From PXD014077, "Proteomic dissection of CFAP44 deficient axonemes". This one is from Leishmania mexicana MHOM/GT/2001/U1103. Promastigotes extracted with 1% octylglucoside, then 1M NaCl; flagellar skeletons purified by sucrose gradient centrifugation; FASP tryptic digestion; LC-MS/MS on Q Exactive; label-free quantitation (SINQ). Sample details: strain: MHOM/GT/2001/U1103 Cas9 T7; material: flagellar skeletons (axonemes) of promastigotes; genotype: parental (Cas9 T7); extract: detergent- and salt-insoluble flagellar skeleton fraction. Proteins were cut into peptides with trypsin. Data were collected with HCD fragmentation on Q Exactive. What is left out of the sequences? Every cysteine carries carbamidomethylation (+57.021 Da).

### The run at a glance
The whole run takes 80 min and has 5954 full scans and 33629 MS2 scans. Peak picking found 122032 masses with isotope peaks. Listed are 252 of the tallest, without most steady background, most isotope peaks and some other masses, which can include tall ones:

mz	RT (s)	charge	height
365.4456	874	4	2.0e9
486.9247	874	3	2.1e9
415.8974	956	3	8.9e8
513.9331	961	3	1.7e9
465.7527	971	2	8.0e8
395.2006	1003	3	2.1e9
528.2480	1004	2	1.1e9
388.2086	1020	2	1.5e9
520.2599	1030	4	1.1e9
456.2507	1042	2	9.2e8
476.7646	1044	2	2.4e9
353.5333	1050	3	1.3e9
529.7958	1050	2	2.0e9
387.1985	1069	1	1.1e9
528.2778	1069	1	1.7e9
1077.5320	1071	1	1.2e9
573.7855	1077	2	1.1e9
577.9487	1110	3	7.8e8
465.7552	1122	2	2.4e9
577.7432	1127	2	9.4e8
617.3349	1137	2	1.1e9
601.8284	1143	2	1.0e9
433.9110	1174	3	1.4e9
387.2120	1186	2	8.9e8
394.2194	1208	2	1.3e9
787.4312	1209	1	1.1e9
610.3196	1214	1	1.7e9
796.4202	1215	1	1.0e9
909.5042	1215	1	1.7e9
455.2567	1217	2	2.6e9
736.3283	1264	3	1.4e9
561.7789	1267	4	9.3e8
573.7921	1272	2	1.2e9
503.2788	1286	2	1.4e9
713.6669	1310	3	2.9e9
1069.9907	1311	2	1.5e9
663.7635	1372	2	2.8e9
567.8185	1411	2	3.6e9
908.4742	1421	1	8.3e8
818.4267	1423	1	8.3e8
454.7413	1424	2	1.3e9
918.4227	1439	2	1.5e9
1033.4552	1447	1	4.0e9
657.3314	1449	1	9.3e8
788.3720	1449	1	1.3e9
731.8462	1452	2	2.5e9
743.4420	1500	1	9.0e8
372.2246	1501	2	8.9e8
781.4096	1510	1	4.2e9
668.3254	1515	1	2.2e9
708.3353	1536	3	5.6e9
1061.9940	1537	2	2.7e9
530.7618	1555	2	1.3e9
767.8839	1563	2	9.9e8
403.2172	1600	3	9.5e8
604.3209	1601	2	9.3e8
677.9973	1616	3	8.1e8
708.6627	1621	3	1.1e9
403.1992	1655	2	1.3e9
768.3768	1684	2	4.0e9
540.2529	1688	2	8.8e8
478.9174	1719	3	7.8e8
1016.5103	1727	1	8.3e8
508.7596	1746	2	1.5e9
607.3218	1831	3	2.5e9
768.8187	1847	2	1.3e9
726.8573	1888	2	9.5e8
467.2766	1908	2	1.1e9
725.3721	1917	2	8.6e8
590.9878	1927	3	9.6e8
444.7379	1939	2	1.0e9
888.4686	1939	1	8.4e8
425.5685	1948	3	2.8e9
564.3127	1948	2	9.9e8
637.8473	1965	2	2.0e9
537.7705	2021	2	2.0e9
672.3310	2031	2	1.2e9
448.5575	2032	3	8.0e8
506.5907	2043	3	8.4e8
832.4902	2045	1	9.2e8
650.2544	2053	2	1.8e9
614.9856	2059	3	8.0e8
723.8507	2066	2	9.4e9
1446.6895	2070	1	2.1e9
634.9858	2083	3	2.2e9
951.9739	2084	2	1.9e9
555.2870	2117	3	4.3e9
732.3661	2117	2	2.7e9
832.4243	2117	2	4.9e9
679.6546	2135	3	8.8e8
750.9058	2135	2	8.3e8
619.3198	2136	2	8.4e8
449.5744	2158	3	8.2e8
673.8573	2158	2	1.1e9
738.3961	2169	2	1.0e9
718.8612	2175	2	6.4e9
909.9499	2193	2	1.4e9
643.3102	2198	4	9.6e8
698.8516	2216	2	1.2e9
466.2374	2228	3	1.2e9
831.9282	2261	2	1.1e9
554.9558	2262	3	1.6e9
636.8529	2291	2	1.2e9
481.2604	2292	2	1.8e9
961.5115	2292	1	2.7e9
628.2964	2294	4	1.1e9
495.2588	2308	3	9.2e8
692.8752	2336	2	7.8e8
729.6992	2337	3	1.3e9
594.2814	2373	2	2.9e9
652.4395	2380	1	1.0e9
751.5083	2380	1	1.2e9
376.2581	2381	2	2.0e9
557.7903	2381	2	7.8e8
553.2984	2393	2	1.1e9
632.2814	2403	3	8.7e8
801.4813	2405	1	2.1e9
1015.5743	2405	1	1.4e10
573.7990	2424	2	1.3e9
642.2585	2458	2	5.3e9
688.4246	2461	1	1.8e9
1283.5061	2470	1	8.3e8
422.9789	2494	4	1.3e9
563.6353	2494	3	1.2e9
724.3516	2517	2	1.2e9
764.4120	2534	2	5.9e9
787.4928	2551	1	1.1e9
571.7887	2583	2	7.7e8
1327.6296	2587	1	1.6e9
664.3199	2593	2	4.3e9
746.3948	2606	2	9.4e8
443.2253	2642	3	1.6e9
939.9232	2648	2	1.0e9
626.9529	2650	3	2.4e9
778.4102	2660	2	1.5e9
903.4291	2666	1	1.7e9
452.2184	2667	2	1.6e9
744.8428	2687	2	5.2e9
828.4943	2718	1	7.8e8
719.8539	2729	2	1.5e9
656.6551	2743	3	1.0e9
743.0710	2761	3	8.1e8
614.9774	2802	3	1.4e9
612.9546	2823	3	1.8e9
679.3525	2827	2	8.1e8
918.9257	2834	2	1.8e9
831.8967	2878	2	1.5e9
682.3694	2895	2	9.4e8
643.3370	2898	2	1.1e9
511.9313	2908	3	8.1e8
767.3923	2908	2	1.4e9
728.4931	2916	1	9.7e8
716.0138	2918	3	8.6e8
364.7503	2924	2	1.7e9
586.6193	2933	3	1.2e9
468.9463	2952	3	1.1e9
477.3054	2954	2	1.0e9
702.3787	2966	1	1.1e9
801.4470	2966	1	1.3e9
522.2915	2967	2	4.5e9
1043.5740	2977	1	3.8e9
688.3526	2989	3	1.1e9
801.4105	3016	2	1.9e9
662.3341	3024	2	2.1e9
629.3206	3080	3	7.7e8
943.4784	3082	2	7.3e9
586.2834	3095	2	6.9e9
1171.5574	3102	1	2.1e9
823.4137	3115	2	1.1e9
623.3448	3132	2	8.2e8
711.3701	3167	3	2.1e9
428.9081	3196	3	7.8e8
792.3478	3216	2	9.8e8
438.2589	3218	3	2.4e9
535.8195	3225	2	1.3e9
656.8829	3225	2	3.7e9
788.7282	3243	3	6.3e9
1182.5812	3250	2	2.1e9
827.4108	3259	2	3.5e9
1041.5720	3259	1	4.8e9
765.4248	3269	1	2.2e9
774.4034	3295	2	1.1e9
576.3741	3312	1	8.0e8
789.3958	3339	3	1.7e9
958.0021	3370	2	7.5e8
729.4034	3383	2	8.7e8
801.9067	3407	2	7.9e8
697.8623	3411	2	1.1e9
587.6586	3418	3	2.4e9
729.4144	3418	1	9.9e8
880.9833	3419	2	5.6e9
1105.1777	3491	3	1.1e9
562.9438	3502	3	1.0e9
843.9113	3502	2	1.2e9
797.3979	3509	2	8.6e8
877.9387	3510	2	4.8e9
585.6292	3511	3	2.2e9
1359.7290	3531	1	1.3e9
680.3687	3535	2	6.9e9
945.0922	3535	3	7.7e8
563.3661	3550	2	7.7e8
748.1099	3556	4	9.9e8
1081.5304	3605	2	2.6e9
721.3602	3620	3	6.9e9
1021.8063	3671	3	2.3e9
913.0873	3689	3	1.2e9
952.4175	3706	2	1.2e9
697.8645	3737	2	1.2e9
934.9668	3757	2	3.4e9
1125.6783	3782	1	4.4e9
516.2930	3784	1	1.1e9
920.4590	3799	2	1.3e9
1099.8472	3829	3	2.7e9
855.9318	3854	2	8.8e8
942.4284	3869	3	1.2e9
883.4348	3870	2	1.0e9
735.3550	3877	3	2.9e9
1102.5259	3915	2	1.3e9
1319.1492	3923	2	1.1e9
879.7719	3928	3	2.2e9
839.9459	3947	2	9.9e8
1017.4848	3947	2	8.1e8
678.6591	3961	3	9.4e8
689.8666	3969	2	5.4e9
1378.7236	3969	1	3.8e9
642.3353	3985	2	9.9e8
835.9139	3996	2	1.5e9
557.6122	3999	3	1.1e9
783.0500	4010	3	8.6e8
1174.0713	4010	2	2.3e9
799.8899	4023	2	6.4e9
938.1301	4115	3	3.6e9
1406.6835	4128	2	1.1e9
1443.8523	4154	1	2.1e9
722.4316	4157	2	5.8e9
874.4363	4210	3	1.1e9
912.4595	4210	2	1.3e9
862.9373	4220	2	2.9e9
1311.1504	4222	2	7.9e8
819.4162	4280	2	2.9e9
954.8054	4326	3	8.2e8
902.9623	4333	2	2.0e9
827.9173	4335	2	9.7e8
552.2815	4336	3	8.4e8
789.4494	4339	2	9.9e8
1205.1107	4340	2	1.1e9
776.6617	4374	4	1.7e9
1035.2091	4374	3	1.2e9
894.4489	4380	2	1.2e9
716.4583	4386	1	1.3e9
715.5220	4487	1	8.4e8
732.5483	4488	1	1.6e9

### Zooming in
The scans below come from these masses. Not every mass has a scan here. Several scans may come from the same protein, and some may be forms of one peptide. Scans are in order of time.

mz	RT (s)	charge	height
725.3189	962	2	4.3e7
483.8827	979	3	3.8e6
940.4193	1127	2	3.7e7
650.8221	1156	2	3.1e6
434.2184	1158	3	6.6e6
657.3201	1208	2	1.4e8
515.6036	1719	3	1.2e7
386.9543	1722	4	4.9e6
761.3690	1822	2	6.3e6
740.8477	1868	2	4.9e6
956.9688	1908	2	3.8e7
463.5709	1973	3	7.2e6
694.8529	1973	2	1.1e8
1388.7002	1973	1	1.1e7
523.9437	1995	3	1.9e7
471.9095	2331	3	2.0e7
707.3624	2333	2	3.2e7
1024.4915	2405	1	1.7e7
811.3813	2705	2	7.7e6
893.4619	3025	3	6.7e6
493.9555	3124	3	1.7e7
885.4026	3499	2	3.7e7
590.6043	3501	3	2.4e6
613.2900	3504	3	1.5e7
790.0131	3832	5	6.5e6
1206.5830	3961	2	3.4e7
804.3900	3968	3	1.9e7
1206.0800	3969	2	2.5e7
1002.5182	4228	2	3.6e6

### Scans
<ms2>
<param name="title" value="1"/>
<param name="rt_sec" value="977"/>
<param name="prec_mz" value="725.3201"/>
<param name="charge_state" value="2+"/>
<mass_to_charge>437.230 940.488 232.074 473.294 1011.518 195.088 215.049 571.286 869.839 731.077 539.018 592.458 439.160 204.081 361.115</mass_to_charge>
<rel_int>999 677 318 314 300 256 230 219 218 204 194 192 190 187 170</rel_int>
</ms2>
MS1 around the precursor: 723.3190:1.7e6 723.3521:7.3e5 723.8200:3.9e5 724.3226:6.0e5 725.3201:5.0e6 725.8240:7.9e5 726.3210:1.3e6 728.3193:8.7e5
Possible sequences: {"ACETDGEVDAARR": "90%"}
Peaks accounted for:
  473.294 y4
  437.230 y8²⁺
  232.074 b2 +AC
  361.115 b3 +E
  571.286 y5-NH3
  204.081 a2

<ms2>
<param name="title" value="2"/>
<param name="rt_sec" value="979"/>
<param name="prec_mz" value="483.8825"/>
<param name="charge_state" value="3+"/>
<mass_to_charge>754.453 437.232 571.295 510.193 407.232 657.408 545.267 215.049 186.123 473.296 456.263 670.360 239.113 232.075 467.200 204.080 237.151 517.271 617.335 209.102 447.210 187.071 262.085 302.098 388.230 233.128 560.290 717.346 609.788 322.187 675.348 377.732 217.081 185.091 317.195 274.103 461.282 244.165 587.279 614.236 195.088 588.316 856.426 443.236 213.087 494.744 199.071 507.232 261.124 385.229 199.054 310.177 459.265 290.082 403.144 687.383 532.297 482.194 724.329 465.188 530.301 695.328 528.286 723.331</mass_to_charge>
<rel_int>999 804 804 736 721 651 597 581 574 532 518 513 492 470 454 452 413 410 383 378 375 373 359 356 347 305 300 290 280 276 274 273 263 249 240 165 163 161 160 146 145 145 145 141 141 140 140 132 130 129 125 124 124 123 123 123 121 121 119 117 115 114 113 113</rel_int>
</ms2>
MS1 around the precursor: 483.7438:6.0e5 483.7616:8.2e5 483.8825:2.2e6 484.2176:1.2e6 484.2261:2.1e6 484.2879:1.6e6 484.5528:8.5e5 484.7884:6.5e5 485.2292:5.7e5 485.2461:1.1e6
Same neutral mass as scan 1, at another charge and at about the same time. The peaks in common include scan 1's b2, y4 and y8²⁺.
Possible sequences: {"ACETDGEVDAARR": "99%"}
Peaks accounted for:
  473.296 y4
  237.151 y4²⁺
  588.316 y5 +D
  687.383 y6 +V
  437.232 y8²⁺ +GE
  494.744 y9²⁺ +D
  545.267 y10²⁺ +T
  609.788 y11²⁺ +E
  232.075 b2 +AC
  385.229 y3-NH3
  456.263 y4-NH3
  571.295 y5-NH3
  670.360 y6-NH3
  856.426 y8-NH3
  204.080 a2
  274.103 int(TDG)
  302.098 int(DGE)
  403.144 int(ETDG)

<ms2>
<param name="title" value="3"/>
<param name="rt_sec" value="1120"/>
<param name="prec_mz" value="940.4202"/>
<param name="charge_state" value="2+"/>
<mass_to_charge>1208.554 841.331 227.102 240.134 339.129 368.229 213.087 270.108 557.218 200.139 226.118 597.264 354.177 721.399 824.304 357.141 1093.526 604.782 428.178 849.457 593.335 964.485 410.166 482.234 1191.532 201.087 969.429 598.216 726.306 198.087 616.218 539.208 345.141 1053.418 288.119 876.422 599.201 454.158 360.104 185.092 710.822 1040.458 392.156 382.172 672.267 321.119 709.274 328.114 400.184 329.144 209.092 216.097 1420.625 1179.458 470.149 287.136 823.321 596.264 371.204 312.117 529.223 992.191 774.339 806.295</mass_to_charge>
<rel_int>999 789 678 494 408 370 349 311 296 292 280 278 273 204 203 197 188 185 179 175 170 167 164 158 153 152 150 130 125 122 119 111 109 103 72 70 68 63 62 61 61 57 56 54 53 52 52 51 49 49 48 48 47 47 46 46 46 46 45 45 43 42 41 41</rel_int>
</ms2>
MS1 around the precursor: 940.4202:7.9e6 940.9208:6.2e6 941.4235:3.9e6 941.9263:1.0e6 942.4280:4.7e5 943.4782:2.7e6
Possible sequences: no reliable match

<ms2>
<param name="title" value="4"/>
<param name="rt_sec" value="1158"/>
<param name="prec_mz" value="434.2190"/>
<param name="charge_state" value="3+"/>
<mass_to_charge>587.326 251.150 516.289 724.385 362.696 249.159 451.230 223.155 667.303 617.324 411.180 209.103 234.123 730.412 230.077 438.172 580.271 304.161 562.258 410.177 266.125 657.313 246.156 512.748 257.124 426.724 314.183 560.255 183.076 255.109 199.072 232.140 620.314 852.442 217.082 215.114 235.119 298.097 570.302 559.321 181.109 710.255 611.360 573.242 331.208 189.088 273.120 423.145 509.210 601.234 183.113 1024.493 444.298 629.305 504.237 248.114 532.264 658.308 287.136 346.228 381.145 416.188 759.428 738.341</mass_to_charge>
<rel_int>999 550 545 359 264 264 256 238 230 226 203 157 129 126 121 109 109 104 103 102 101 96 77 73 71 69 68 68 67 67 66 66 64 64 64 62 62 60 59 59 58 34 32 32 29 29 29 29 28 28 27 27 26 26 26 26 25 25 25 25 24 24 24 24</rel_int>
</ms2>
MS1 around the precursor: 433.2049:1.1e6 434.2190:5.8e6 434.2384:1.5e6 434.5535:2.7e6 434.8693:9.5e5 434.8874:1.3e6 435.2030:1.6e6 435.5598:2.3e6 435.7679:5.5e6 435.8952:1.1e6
Possible sequences: {"LYGDGAHAGQVGR": "99%"}
Peaks accounted for:
  232.140 y2 +GR
  331.208 y3 +V
  516.289 y5 +GQ
  587.326 y6 +A
  724.385 y7 +H
  362.696 y7²⁺
  852.442 y9 +GA
  426.724 y9²⁺
  1024.493 y11 +GD
  512.748 y11²⁺
  215.114 y2-NH3
  314.183 y3-NH3
  570.302 y6-NH3
  504.237 y11-NH3²⁺
  249.159 a2
  181.109 int(AH-CO)
  209.103 int(AH)
  230.077 int(GDG)
  257.124 int(AGQ)
  266.125 int(GAH)

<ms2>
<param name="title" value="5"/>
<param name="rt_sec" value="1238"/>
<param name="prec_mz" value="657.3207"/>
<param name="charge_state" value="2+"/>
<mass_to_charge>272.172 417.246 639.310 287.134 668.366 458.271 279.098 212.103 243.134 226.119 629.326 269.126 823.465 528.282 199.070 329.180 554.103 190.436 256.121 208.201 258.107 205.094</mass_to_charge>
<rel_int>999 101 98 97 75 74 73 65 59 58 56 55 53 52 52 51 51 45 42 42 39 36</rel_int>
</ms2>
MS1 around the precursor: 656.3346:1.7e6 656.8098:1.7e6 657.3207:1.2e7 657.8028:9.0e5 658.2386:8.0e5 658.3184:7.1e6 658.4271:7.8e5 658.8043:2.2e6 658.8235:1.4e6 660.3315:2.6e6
Possible sequences: unidentified

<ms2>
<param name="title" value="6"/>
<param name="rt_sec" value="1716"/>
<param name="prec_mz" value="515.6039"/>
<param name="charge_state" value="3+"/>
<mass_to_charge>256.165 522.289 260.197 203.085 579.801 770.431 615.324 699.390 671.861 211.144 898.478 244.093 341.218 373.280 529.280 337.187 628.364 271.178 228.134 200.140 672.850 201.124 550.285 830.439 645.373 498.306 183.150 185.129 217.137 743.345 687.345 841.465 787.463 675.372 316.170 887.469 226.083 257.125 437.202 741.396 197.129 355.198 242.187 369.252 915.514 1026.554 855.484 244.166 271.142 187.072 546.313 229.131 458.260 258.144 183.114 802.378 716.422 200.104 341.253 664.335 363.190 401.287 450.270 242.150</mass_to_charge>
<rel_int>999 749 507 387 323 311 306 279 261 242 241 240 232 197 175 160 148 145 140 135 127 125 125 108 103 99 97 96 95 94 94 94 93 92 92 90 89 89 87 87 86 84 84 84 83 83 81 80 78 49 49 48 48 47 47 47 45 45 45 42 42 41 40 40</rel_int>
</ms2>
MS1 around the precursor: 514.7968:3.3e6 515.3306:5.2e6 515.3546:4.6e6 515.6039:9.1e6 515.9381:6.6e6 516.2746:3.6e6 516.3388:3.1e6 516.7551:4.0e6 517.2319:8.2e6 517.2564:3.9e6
Possible sequences: {"AMLADGAGAAAVSQRR": "99%"}
Peaks accounted for:
  546.313 y4
  645.373 y5 +V
  716.422 y6 +A
  787.463 y7 +A
  915.514 y9 +GA
  458.260 y9²⁺
  522.289 y11²⁺ +GA
  579.801 y12²⁺ +D
  615.324 y13²⁺ +A
  671.861 y14²⁺ +L
  203.085 b2 +AM
  316.170 b3 +L
  529.280 y4-NH3
  628.364 y5-NH3
  699.390 y6-NH3
  770.431 y7-NH3
  841.465 y8-NH3
  898.478 y9-NH3
  1026.554 y11-NH3
  185.129 int(LA)
  187.072 int(AD)
  200.104 int(AGA)
  242.150 int(AAV)
  244.093 int(ADG)
  257.125 int(GAGA)
  258.144 int(AVS)
  271.142 int(AGAA)

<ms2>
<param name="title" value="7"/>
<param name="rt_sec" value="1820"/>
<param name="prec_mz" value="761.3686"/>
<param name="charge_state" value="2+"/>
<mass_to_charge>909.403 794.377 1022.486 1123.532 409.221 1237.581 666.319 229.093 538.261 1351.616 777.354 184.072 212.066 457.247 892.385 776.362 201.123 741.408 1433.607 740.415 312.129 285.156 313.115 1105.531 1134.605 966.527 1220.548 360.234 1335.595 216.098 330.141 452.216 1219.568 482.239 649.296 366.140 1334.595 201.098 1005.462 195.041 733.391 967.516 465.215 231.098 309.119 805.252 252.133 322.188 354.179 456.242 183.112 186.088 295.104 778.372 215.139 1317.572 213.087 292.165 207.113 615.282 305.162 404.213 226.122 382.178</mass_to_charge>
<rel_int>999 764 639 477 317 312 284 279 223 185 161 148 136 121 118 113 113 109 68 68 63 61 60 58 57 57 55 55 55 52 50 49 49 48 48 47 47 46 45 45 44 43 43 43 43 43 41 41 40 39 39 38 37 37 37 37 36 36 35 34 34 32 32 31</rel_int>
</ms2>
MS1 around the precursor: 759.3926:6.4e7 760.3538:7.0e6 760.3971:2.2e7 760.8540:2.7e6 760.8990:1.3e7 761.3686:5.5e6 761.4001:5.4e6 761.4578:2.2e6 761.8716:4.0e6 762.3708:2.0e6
Possible sequences: {"VANNTLDQQESFR": "99%"}
Peaks accounted for:
  322.188 y2 +FR
  409.221 y3 +S
  538.261 y4 +E
  666.319 y5 +Q
  794.377 y6 +Q
  909.403 y7 +D
  1022.486 y8 +L
  1123.532 y9 +T
  1237.581 y10 +N
  1351.616 y11 +N
  285.156 b3 +VAN
  305.162 y2-NH3
  649.296 y5-NH3
  776.362 y6-H2O
  777.354 y6-NH3
  892.385 y7-NH3
  1005.462 y8-NH3
  1105.531 y9-H2O
  1219.568 y10-H2O
  1220.548 y10-NH3
  1334.595 y11-NH3
  382.178 b4-NH3
  482.239 b5-H2O
  186.088 int(AN)
  201.098 int(NN-CO)
  215.139 int(TL)
  216.098 int(NT)
  229.093 int(NN)
  312.129 int(NNT-H2O)
  330.141 int(NNT)
  1335.595 y11-NH3 13C

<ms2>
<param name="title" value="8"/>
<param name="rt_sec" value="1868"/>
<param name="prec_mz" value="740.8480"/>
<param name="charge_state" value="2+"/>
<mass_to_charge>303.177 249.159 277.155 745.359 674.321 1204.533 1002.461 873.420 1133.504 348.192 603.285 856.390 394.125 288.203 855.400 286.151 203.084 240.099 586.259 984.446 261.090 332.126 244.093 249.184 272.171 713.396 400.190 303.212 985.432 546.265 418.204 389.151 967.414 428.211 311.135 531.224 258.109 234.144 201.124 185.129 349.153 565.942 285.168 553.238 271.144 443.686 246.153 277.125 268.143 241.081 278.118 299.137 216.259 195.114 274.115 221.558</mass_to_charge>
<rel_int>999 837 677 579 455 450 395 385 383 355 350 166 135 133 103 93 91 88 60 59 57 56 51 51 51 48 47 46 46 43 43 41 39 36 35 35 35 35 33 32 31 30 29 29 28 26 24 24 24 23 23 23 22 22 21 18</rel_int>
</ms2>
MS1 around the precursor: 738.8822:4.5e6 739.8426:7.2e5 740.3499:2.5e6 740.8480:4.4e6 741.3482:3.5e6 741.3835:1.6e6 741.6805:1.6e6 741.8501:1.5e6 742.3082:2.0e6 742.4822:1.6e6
Possible sequences: {"YLAMEQAAGQDQR": "99%"}
Peaks accounted for:
  303.177 y2 +QR
  418.204 y3 +D
  546.265 y4 +Q
  603.285 y5 +G
  674.321 y6 +A
  745.359 y7 +A
  873.420 y8 +Q
  1002.461 y9 +E
  1133.504 y10 +M
  1204.533 y11 +A
  277.155 b2 +YL
  348.192 b3 +A
  285.168 y2-H2O
  286.151 y2-NH3
  400.190 y3-H2O
  586.259 y5-NH3
  855.400 y8-H2O
  856.390 y8-NH3
  428.211 y8-H2O²⁺
  984.446 y9-H2O
  985.432 y9-NH3
  249.159 a2
  185.129 int(LA)
  203.084 int(AM)
  240.099 int(EQ-H2O)
  244.093 int(QD)
  258.109 int(EQ)
  261.090 int(ME)
  332.126 int(AME)
  389.151 int(MEQ)

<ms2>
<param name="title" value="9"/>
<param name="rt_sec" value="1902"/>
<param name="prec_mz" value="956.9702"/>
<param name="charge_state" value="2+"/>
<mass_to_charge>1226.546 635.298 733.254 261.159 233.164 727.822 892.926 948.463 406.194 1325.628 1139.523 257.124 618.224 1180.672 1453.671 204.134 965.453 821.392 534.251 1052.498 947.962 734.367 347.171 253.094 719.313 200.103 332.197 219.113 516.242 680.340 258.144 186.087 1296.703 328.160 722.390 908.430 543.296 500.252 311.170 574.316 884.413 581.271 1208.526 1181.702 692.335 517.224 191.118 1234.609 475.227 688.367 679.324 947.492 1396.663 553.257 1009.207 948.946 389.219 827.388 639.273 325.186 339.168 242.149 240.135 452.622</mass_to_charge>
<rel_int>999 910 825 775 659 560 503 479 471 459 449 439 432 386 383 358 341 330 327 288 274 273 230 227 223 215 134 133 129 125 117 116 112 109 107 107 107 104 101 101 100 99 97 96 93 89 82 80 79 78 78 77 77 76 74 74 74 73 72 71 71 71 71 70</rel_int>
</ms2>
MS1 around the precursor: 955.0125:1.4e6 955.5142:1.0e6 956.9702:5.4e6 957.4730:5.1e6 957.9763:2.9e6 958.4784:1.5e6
Possible sequences: {"IFAQGAVSSSGSSVTQSDGK": "99%"}
Peaks accounted for:
  204.134 y2 +GK
  406.194 y4 +SD
  534.251 y5 +Q
  635.298 y6 +T
  734.367 y7 +V
  821.392 y8 +S
  908.430 y9 +S
  965.453 y10 +G
  1139.523 y12 +SS
  1226.546 y13 +S
  1325.628 y14 +V
  1396.663 y15 +A
  1453.671 y16 +G
  261.159 b2 +IF
  332.197 b3 +A
  516.242 y5-H2O
  517.224 y5-NH3
  1208.526 y13-H2O
  500.252 b5-NH3
  233.164 a2
  947.962 precursor-H2O²⁺
  186.087 int(QG)
  191.118 int(FA-CO)
  200.103 int(AQ)
  219.113 int(FA)
  240.135 int(AVS-H2O)
  257.124 int(AQG)
  258.144 int(AVS)
  328.160 int(AQGA)
  347.171 int(FAQ)
  948.463 precursor-H2O²⁺ 13C

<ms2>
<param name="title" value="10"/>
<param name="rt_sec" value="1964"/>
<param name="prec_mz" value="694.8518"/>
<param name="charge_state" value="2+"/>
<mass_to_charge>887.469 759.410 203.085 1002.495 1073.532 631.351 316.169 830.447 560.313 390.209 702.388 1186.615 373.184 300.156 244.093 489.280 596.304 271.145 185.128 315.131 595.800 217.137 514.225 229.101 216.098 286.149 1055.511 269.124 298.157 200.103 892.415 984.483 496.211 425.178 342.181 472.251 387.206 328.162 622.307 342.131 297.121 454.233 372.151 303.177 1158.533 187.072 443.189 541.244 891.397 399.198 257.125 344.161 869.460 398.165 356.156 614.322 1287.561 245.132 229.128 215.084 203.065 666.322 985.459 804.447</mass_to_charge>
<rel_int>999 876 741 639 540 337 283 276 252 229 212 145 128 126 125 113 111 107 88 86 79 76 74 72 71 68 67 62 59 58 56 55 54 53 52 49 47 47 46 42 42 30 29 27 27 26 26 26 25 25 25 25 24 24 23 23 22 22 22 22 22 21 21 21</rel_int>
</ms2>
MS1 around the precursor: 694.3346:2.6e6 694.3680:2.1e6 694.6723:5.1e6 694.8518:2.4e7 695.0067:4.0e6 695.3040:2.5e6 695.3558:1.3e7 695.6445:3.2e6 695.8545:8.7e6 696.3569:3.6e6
Relative to scan 6, this peptide measures about 156.10 Da lighter. Shared peaks include that scan's b2 and b3. Shifted by that mass: scan 6's y4 to 390.209 (y3 here), y5 to 489.280 (y4 here), y6 to 560.313 (y5 here), y7 to 631.351 (y6 here), y9 to 759.410 (y8 here).
Possible sequences: {"AMLADGAGAAAVSQR": "99%"}
Peaks accounted for:
  303.177 y2 +QR
  390.209 y3 +S
  489.280 y4 +V
  560.313 y5 +A
  631.351 y6 +A
  702.388 y7 +A
  759.410 y8 +G
  830.447 y9 +A
  887.469 y10 +G
  1002.495 y11 +D
  1073.532 y12 +A
  1186.615 y13 +L
  203.085 b2 +AM
  316.169 b3 +L
  387.206 b4 +A
  286.149 y2-NH3
  373.184 y3-NH3
  472.251 y4-NH3
  614.322 y6-NH3
  869.460 y10-H2O
  984.483 y11-H2O
  298.157 b3-H2O
  541.244 b6-H2O
  185.128 int(LA)
  187.072 int(AD)
  200.103 int(AGA)
  216.098 int(SQ)
  217.137 int(ML-CO)
  244.093 int(ADG)
  245.132 int(ML)
  257.125 int(GAGA)
  300.156 int(LAD)
  315.131 int(ADGA)

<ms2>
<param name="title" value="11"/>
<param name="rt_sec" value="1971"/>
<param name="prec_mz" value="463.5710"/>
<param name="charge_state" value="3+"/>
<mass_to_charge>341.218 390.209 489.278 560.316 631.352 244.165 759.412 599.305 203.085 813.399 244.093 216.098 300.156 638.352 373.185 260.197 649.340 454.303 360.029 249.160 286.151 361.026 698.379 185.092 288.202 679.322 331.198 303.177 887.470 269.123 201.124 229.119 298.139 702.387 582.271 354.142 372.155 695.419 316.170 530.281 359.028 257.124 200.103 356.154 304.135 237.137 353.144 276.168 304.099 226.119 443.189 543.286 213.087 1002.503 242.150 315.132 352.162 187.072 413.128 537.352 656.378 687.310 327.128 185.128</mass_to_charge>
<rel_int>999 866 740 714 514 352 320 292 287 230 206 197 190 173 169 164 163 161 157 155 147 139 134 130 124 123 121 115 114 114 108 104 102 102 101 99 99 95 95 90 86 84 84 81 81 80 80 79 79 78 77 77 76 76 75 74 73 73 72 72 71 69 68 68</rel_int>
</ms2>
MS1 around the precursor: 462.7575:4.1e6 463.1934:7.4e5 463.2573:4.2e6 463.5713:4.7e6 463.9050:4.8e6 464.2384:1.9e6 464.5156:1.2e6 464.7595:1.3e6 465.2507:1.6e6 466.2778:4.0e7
The same neutral mass as scan 10, in a different charge state and at about the same time. Shared peaks include scan 10's y3, y4, y5, y6, y7, y8, y10 and y11.
Possible sequences: {"AMLADGAGAAAVSQR": "99%"}
Peaks accounted for:
  303.177 y2 +QR
  390.209 y3 +S
  489.278 y4 +V
  560.316 y5 +A
  631.352 y6 +A
  702.387 y7 +A
  759.412 y8 +G
  887.470 y10 +GA
  1002.503 y11 +D
  203.085 b2 +AM
  316.170 b3 +L
  687.310 b8
  286.151 y2-NH3
  373.185 y3-NH3
  543.286 y5-NH3
  200.103 int(AGA)
  242.150 int(AAV)
  244.093 int(ADG)
  257.124 int(GAGA)
  300.156 int(LAD)
  315.132 int(ADGA)

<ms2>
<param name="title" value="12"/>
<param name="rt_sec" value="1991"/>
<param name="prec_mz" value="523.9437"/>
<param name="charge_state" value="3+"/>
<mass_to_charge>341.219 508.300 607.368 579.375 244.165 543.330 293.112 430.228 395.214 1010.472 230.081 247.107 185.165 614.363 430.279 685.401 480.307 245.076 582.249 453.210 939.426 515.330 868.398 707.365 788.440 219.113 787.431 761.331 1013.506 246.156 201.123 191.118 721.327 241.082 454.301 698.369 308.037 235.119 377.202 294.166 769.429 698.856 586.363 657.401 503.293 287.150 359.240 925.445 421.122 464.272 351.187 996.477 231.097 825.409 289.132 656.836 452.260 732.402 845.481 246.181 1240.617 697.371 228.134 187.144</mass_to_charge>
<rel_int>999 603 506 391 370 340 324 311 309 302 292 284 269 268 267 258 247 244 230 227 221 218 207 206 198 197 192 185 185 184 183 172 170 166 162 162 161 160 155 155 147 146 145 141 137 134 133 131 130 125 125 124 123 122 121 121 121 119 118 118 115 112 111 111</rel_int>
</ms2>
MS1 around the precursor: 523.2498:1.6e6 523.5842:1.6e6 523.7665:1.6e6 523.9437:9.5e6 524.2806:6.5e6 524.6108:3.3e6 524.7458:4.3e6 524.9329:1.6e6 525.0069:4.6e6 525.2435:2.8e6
Possible sequences: {"RTATIAAFREYDR": "99%"}
Peaks accounted for:
  453.210 y3 +YDR
  582.249 y4 +E
  656.836 y11²⁺
  707.365 y12²⁺ +T
  543.330 b5
  614.363 b6 +A
  685.401 b7 +A
  721.327 y5-NH3
  868.398 y6-NH3
  939.426 y7-NH3
  1010.472 y8-NH3
  698.856 y12-NH3²⁺
  515.330 a5
  657.401 a7

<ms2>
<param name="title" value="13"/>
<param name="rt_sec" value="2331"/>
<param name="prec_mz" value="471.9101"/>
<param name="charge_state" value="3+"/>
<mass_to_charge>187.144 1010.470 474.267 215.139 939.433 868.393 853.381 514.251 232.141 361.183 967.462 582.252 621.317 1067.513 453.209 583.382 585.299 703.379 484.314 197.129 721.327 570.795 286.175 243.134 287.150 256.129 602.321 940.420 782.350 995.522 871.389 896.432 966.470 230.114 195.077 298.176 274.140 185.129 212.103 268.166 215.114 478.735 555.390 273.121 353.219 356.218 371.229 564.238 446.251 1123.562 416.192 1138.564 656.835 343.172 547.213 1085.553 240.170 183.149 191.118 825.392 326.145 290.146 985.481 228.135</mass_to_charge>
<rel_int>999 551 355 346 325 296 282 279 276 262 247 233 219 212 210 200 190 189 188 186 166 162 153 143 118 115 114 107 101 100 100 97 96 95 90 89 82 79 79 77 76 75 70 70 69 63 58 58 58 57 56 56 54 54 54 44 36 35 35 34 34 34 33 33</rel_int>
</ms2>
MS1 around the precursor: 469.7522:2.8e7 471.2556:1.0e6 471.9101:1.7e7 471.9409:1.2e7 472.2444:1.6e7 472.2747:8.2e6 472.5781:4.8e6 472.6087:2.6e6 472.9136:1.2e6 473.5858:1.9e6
Compared with scan 12, this peptide measures about 156.10 Da lighter. The peaks in common include that scan's y3, y4 and y11²⁺.
Possible sequences: {"TATIAAFREYDR": "99%"}
Peaks accounted for:
  290.146 y2 +DR
  453.209 y3 +Y
  582.252 y4 +E
  478.735 y7²⁺ +AFR
  514.251 y8²⁺ +A
  570.795 y9²⁺ +I
  621.317 y10²⁺ +T
  656.835 y11²⁺ +A
  274.140 b3 +TAT
  273.121 y2-NH3
  564.238 y4-H2O
  721.327 y5-NH3
  868.393 y6-NH3
  939.433 y7-NH3
  1010.470 y8-NH3
  1123.562 y9-NH3
  256.129 b3-H2O
  268.166 int(ATI-H2O)
  286.175 int(ATI)
  446.251 int(AAFR)
Probable co-eluting peptide: KLELVQTQLEGR, 3+, precursor 471.94. Ions: y2 232.141, y3 361.183, b3 371.229, y4 474.267, b4 484.314, b5 583.382, y5 602.321

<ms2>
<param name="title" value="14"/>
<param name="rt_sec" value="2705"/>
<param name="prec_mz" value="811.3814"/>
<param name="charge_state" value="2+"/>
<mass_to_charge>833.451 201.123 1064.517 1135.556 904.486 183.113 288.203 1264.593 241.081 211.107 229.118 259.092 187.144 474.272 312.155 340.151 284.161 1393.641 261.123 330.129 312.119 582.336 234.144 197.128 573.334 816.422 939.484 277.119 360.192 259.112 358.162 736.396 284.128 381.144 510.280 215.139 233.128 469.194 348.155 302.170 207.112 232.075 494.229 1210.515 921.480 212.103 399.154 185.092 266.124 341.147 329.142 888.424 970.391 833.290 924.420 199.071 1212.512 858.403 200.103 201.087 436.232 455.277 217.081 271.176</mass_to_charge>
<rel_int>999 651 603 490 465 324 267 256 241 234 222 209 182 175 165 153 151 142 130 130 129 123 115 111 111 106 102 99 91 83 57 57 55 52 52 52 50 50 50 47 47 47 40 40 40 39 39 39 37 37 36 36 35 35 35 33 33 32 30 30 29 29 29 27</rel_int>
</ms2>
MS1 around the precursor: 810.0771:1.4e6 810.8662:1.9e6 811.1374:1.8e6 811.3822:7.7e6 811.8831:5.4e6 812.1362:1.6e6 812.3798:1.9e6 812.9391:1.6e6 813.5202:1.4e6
Possible sequences: {"EVEEACAPYVGELR": "99%"}
Peaks accounted for:
  288.203 y2 +LR
  474.272 y4 +GE
  573.334 y5 +V
  736.396 y6 +Y
  833.451 y7 +P
  904.486 y8 +A
  1064.517 y9 +C
  1135.556 y10 +A
  1264.593 y11 +E
  1393.641 y12 +E
  229.118 b2 +EV
  358.162 b3 +E
  271.176 y2-NH3
  816.422 y7-NH3
  211.107 b2-H2O
  340.151 b3-H2O
  469.194 b4-H2O
  201.123 a2
  201.087 int(EA)
  232.075 int(AC)
  233.128 int(PY-CO)
  241.081 int(EE-H2O)
  259.092 int(EE)
  261.123 int(PY)
  312.119 int(EEA-H2O)
  330.129 int(EEA)
  360.192 int(PYV)

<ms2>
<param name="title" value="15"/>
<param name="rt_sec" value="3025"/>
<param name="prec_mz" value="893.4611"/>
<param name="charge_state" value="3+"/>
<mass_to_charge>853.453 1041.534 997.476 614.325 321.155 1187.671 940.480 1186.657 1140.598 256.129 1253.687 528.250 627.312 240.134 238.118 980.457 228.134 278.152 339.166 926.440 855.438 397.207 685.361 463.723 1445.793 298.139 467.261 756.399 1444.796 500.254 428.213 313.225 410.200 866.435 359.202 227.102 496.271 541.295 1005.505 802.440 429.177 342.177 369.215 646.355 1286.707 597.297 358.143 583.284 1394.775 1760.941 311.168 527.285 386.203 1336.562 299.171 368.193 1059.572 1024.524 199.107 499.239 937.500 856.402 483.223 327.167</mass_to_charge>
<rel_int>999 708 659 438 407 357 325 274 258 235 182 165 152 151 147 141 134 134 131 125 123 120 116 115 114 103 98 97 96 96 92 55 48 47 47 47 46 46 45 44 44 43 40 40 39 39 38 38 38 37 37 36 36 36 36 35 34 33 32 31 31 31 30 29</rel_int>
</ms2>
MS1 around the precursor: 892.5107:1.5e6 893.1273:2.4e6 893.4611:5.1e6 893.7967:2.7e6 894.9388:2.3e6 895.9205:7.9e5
Possible sequences: {"MPEAVVGGNAAPASTALVTSPAAPASPSR isolated at M+1": "99%"}
Peaks accounted for:
  359.202 y3 +PSR
  614.325 y6 +PAS
  685.361 y7 +A
  756.399 y8 +A
  853.453 y9 +P
  940.480 y10 +S
  1041.534 y11 +T
  1140.598 y12 +V
  1253.687 y13 +L
  358.143 b3 +MPE
  429.177 b4 +A
  528.250 b5 +V
  627.312 b6 +V
  926.440 b10
  997.476 b11 +A
  342.177 y3-NH3
  597.297 y6-NH3
  980.457 b11-NH3
  500.254 a5
  199.107 int(PE-CO)
  227.102 int(PE)
  238.118 int(PAS-H2O)
  240.134 int(AAP)
  256.129 int(PAS)
  298.139 int(PEA)
  311.168 int(AAPA)
  327.167 int(APAS)
  397.207 int(PEAV)
  428.213 int(PASTA)
  541.295 int(PASTAL)

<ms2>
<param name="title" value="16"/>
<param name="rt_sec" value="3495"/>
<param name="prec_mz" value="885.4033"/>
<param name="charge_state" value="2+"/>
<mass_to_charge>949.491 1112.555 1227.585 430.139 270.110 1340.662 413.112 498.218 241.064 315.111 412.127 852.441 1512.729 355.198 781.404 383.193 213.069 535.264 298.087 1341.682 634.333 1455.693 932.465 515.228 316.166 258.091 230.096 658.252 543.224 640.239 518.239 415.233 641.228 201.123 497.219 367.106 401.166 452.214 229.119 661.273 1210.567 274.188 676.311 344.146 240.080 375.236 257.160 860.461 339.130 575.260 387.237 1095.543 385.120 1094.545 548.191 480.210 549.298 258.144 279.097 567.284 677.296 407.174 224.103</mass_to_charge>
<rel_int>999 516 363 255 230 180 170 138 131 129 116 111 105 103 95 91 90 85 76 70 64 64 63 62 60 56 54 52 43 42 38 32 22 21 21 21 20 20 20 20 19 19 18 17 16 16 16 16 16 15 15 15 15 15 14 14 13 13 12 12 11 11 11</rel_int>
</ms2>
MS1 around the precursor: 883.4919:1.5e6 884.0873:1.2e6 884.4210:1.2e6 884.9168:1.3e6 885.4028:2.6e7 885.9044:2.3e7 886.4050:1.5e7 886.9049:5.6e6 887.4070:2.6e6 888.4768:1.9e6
Possible sequences: {"CPGDIDYPAFVCTVR": "99%"}
Peaks accounted for:
  274.188 y2 +VR
  375.236 y3 +T
  535.264 y4 +C
  634.333 y5 +V
  781.404 y6 +F
  852.441 y7 +A
  949.491 y8 +P
  1112.555 y9 +Y
  1227.585 y10 +D
  1340.662 y11 +I
  1455.693 y12 +D
  1512.729 y13 +G
  258.091 b2 +CP
  315.111 b3 +G
  430.139 b4 +D
  543.224 b5 +I
  658.252 b6 +D
  257.160 y2-NH3
  518.239 y4-NH3
  932.465 y8-NH3
  1094.545 y9-H2O
  1210.567 y10-NH3
  240.080 b2-H2O
  412.127 b4-H2O
  640.239 b6-H2O
  230.096 a2
  515.228 a5
  201.123 int(TV)
  229.119 int(DI)
  270.110 int(PGD)
  279.097 int(DY)
  316.166 int(PAF)
  344.146 int(DID)
  383.193 int(PGDI)
  401.166 int(GDID)
  407.174 int(FVC)
  415.233 int(PAFV)
  498.218 int(PGDID)
  676.311 int(PAFVCT)
  1095.543 y9-H2O 13C

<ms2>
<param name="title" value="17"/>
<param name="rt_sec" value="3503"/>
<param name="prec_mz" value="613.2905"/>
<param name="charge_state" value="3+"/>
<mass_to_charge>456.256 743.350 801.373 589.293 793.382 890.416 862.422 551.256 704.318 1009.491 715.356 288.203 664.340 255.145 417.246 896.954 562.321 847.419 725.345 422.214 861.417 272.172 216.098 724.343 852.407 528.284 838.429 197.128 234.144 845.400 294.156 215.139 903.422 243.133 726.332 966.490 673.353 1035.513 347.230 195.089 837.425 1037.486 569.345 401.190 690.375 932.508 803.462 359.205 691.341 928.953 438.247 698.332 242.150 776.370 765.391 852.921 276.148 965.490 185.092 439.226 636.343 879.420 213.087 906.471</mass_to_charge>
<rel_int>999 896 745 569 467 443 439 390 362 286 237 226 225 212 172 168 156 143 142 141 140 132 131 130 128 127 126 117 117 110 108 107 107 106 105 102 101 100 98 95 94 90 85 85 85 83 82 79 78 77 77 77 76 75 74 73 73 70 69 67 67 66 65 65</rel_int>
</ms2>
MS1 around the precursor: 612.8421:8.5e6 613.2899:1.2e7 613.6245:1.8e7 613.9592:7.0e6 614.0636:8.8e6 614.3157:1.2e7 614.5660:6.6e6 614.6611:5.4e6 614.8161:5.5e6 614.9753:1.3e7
Possible sequences: {"RPCLSEFFPDGDELR": "99%"}
Peaks accounted for:
  288.203 y2 +LR
  417.246 y3 +E
  589.293 y5 +GD
  704.318 y6 +D
  801.373 y7 +P
  401.190 y7²⁺
  743.350 b6
  890.416 b7 +F
  1037.486 b8 +F
  725.345 b6-H2O
  715.356 a6
  862.422 a7
  1009.491 a8

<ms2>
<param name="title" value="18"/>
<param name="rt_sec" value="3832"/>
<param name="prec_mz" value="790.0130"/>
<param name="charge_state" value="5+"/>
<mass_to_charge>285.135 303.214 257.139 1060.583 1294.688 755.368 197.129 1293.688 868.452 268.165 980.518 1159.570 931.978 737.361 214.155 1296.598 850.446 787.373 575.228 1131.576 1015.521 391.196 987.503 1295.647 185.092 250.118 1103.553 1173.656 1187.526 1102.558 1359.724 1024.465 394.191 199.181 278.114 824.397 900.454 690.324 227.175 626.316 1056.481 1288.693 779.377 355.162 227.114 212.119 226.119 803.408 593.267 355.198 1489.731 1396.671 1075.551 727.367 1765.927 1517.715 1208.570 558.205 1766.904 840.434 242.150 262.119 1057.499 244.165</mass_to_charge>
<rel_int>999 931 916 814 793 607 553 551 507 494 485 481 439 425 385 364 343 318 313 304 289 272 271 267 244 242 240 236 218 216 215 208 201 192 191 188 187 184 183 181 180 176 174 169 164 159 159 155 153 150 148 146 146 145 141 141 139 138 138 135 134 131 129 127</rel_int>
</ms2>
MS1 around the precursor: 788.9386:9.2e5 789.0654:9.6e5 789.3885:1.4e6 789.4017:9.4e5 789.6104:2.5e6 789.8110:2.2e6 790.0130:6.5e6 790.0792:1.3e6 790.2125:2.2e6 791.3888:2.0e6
Possible sequences: unidentified

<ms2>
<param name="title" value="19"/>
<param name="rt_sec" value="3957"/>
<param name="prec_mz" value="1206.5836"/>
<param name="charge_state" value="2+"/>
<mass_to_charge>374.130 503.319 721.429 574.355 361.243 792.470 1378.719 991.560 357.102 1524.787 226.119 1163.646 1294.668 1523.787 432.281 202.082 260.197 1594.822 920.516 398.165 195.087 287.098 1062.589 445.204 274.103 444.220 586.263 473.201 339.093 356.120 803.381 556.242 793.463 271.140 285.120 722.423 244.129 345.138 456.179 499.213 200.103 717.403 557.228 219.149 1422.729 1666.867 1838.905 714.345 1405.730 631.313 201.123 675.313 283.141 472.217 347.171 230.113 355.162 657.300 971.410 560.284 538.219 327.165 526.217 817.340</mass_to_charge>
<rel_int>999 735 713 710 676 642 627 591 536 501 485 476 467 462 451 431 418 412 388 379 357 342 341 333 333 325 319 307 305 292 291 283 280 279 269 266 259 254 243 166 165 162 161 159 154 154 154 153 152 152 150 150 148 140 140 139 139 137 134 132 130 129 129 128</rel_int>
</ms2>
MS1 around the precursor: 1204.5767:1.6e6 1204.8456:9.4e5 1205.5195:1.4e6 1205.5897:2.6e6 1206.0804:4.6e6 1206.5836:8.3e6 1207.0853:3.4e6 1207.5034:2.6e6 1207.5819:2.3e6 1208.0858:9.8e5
Possible sequences: {"SNGDVTGDAATQMTAAQAFAAATLK isolated at M+1": "99%"}
Peaks accounted for:
  260.197 y2 +LK
  361.243 y3 +T
  432.281 y4 +A
  503.319 y5 +A
  574.355 y6 +A
  721.429 y7 +F
  792.470 y8 +A
  920.516 y9 +Q
  991.560 y10 +A
  1062.589 y11 +A
  1163.646 y12 +T
  1294.668 y13 +M
  1422.729 y14 +Q
  1523.787 y15 +T
  1594.822 y16 +A
  202.082 b2 +SN
  374.130 b4 +GD
  473.201 b5 +V
  817.340 b9
  1405.730 y14-NH3
  356.120 b4-H2O
  357.102 b4-NH3
  456.179 b5-NH3
  556.242 b6-H2O
  557.228 b6-NH3
  971.410 b11-H2O
  445.204 a5
  200.103 int(AQ)
  201.123 int(VT)
  226.119 int(AAT-H2O)
  230.113 int(TQ)
  244.129 int(AAT)
  271.140 int(AAQ)
  274.103 int(TGD)
  287.098 int(NGD)
  345.138 int(TGDA)
  347.171 int(QAF)
  1524.787 y15 13C

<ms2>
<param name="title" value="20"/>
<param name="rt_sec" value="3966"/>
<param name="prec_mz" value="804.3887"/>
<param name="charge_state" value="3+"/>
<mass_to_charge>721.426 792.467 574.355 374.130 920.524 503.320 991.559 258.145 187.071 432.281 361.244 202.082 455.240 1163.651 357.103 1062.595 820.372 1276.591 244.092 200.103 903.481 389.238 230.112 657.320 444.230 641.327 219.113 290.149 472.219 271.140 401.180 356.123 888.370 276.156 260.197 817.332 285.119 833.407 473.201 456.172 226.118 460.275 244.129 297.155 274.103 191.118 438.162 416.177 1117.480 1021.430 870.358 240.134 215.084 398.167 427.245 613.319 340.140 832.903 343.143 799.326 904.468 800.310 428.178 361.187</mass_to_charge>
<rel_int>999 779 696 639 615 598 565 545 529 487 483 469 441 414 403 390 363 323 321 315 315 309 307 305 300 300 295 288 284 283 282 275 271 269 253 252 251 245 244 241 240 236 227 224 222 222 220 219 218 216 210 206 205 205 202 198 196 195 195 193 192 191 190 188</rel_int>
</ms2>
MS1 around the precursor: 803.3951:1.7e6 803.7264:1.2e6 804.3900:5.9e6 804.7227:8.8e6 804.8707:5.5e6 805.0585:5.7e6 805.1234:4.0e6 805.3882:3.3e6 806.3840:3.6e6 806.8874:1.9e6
Possible sequences: {"SNGDVTGDAATQMTAAQAFAAATLK": "99%"}
Peaks accounted for:
  260.197 y2 +LK
  361.244 y3 +T
  432.281 y4 +A
  503.320 y5 +A
  574.355 y6 +A
  721.426 y7 +F
  792.467 y8 +A
  920.524 y9 +Q
  991.559 y10 +A
  1062.595 y11 +A
  1163.651 y12 +T
  202.082 b2 +SN
  374.130 b4 +GD
  473.201 b5 +V
  817.332 b9
  888.370 b10 +A
  1117.480 b12 +TQ
  356.123 b4-H2O
  357.103 b4-NH3
  456.172 b5-NH3
  799.326 b9-H2O
  800.310 b9-NH3
  870.358 b10-H2O
  187.071 int(DA)
  191.118 int(AF-CO)
  200.103 int(AQ)
  219.113 int(AF)
  226.118 int(AAT-H2O)
  230.112 int(TQ)
  240.134 int(VTG-H2O)
  244.092 int(GDA)
  244.129 int(AAT)
  258.145 int(VTG)
  271.140 int(AAQ)
  274.103 int(TGD)
  290.149 int(AFA)
  361.187 int(AFAA)

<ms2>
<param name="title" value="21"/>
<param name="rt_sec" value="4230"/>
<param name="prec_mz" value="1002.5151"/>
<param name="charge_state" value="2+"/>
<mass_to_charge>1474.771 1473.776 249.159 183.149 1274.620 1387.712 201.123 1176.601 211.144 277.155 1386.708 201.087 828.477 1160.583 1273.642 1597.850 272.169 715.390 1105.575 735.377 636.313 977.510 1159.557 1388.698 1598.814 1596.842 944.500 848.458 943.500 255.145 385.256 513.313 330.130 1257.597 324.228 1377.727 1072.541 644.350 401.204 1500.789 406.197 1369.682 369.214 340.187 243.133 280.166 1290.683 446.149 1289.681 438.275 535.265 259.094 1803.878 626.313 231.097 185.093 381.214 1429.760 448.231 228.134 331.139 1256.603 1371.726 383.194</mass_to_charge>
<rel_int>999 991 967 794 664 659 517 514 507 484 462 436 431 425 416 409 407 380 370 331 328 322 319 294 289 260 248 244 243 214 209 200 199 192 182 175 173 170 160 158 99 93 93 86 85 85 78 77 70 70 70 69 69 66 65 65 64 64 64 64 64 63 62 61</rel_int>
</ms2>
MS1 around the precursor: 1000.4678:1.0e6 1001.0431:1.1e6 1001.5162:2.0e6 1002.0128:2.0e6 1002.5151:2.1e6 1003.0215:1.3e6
Possible sequences: no peptide assigned

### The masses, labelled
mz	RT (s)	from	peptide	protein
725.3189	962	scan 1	ACETDGEVDAARR	Pre-mRNA-splicing factor Syf1-like N-terminal HAT-repeats domain-containing protein (E9ATL2)
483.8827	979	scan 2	ACETDGEVDAARR	Pre-mRNA-splicing factor Syf1-like N-terminal HAT-repeats domain-containing protein (E9ATL2)
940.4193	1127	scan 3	not assigned	-
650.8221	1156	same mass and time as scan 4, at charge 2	LYGDGAHAGQVGR	Pre-mRNA-splicing factor Syf1-like N-terminal HAT-repeats domain-containing protein (E9ATL2)
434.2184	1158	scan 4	LYGDGAHAGQVGR	Pre-mRNA-splicing factor Syf1-like N-terminal HAT-repeats domain-containing protein (E9ATL2)
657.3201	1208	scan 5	not assigned	-
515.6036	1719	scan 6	AMLADGAGAAAVSQRR	EF-hand domain-containing protein (E9ANM5)
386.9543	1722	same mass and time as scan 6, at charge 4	AMLADGAGAAAVSQRR	EF-hand domain-containing protein (E9ANM5)
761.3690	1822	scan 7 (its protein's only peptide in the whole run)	VANNTLDQQESFR	RRM domain-containing protein (E9AXI7) (rests on one peptide)
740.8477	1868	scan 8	YLAMEQAAGQDQR	Pre-mRNA-splicing factor Syf1-like N-terminal HAT-repeats domain-containing protein (E9ATL2)
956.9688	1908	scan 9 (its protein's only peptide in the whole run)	IFAQGAVSSSGSSVTQSDGK	Replication factor C, subunit 2 (E9B134) (rests on one peptide)
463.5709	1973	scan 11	AMLADGAGAAAVSQR	EF-hand domain-containing protein (E9ANM5)
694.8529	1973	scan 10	AMLADGAGAAAVSQR	EF-hand domain-containing protein (E9ANM5)
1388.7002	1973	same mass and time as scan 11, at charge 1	AMLADGAGAAAVSQR	EF-hand domain-containing protein (E9ANM5)
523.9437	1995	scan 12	RTATIAAFREYDR	EF-hand domain-containing protein (E9ANM5)
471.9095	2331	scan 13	TATIAAFREYDR	EF-hand domain-containing protein (E9ANM5)
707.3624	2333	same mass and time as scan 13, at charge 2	TATIAAFREYDR	EF-hand domain-containing protein (E9ANM5)
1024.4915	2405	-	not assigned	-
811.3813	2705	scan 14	EVEEACAPYVGELR	Pre-mRNA-splicing factor Syf1-like N-terminal HAT-repeats domain-containing protein (E9ATL2)
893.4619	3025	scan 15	MPEAVVGGNAAPASTALVTSPAAPASPSR isolated at M+1	Pre-mRNA-splicing factor Syf1-like N-terminal HAT-repeats domain-containing protein (E9ATL2)
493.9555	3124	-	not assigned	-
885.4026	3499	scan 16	CPGDIDYPAFVCTVR	EF-hand domain-containing protein (E9ANM5)
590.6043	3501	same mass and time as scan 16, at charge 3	CPGDIDYPAFVCTVR	EF-hand domain-containing protein (E9ANM5)
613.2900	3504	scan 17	RPCLSEFFPDGDELR	EF-hand domain-containing protein (E9ANM5)
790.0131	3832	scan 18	not assigned	-
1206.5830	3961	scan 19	SNGDVTGDAATQMTAAQAFAAATLK isolated at M+1	EF-hand domain-containing protein (E9ANM5)
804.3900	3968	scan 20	SNGDVTGDAATQMTAAQAFAAATLK	EF-hand domain-containing protein (E9ANM5)
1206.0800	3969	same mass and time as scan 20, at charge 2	SNGDVTGDAATQMTAAQAFAAATLK	EF-hand domain-containing protein (E9ANM5)
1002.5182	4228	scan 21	not assigned	-

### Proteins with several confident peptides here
- Scans 1, 2, 4, 8, 14 and 15: 5 peptides of Pre-mRNA-splicing factor Syf1-like N-terminal HAT-repeats domain-containing protein (LMXM_36_4280, E9ATL2). These scans cover residues 165-177, 318-330, 373-401, 431-443 and 528-541 of its 821 residues.
- Scans 6, 10, 11, 12, 13, 16, 17, 19 and 20: 7 peptides of EF-hand domain-containing protein (LMXM_11_0810, E9ANM5). These scans cover residues 777-791, 829-859, 869-893 and 903-915 of its 974 residues.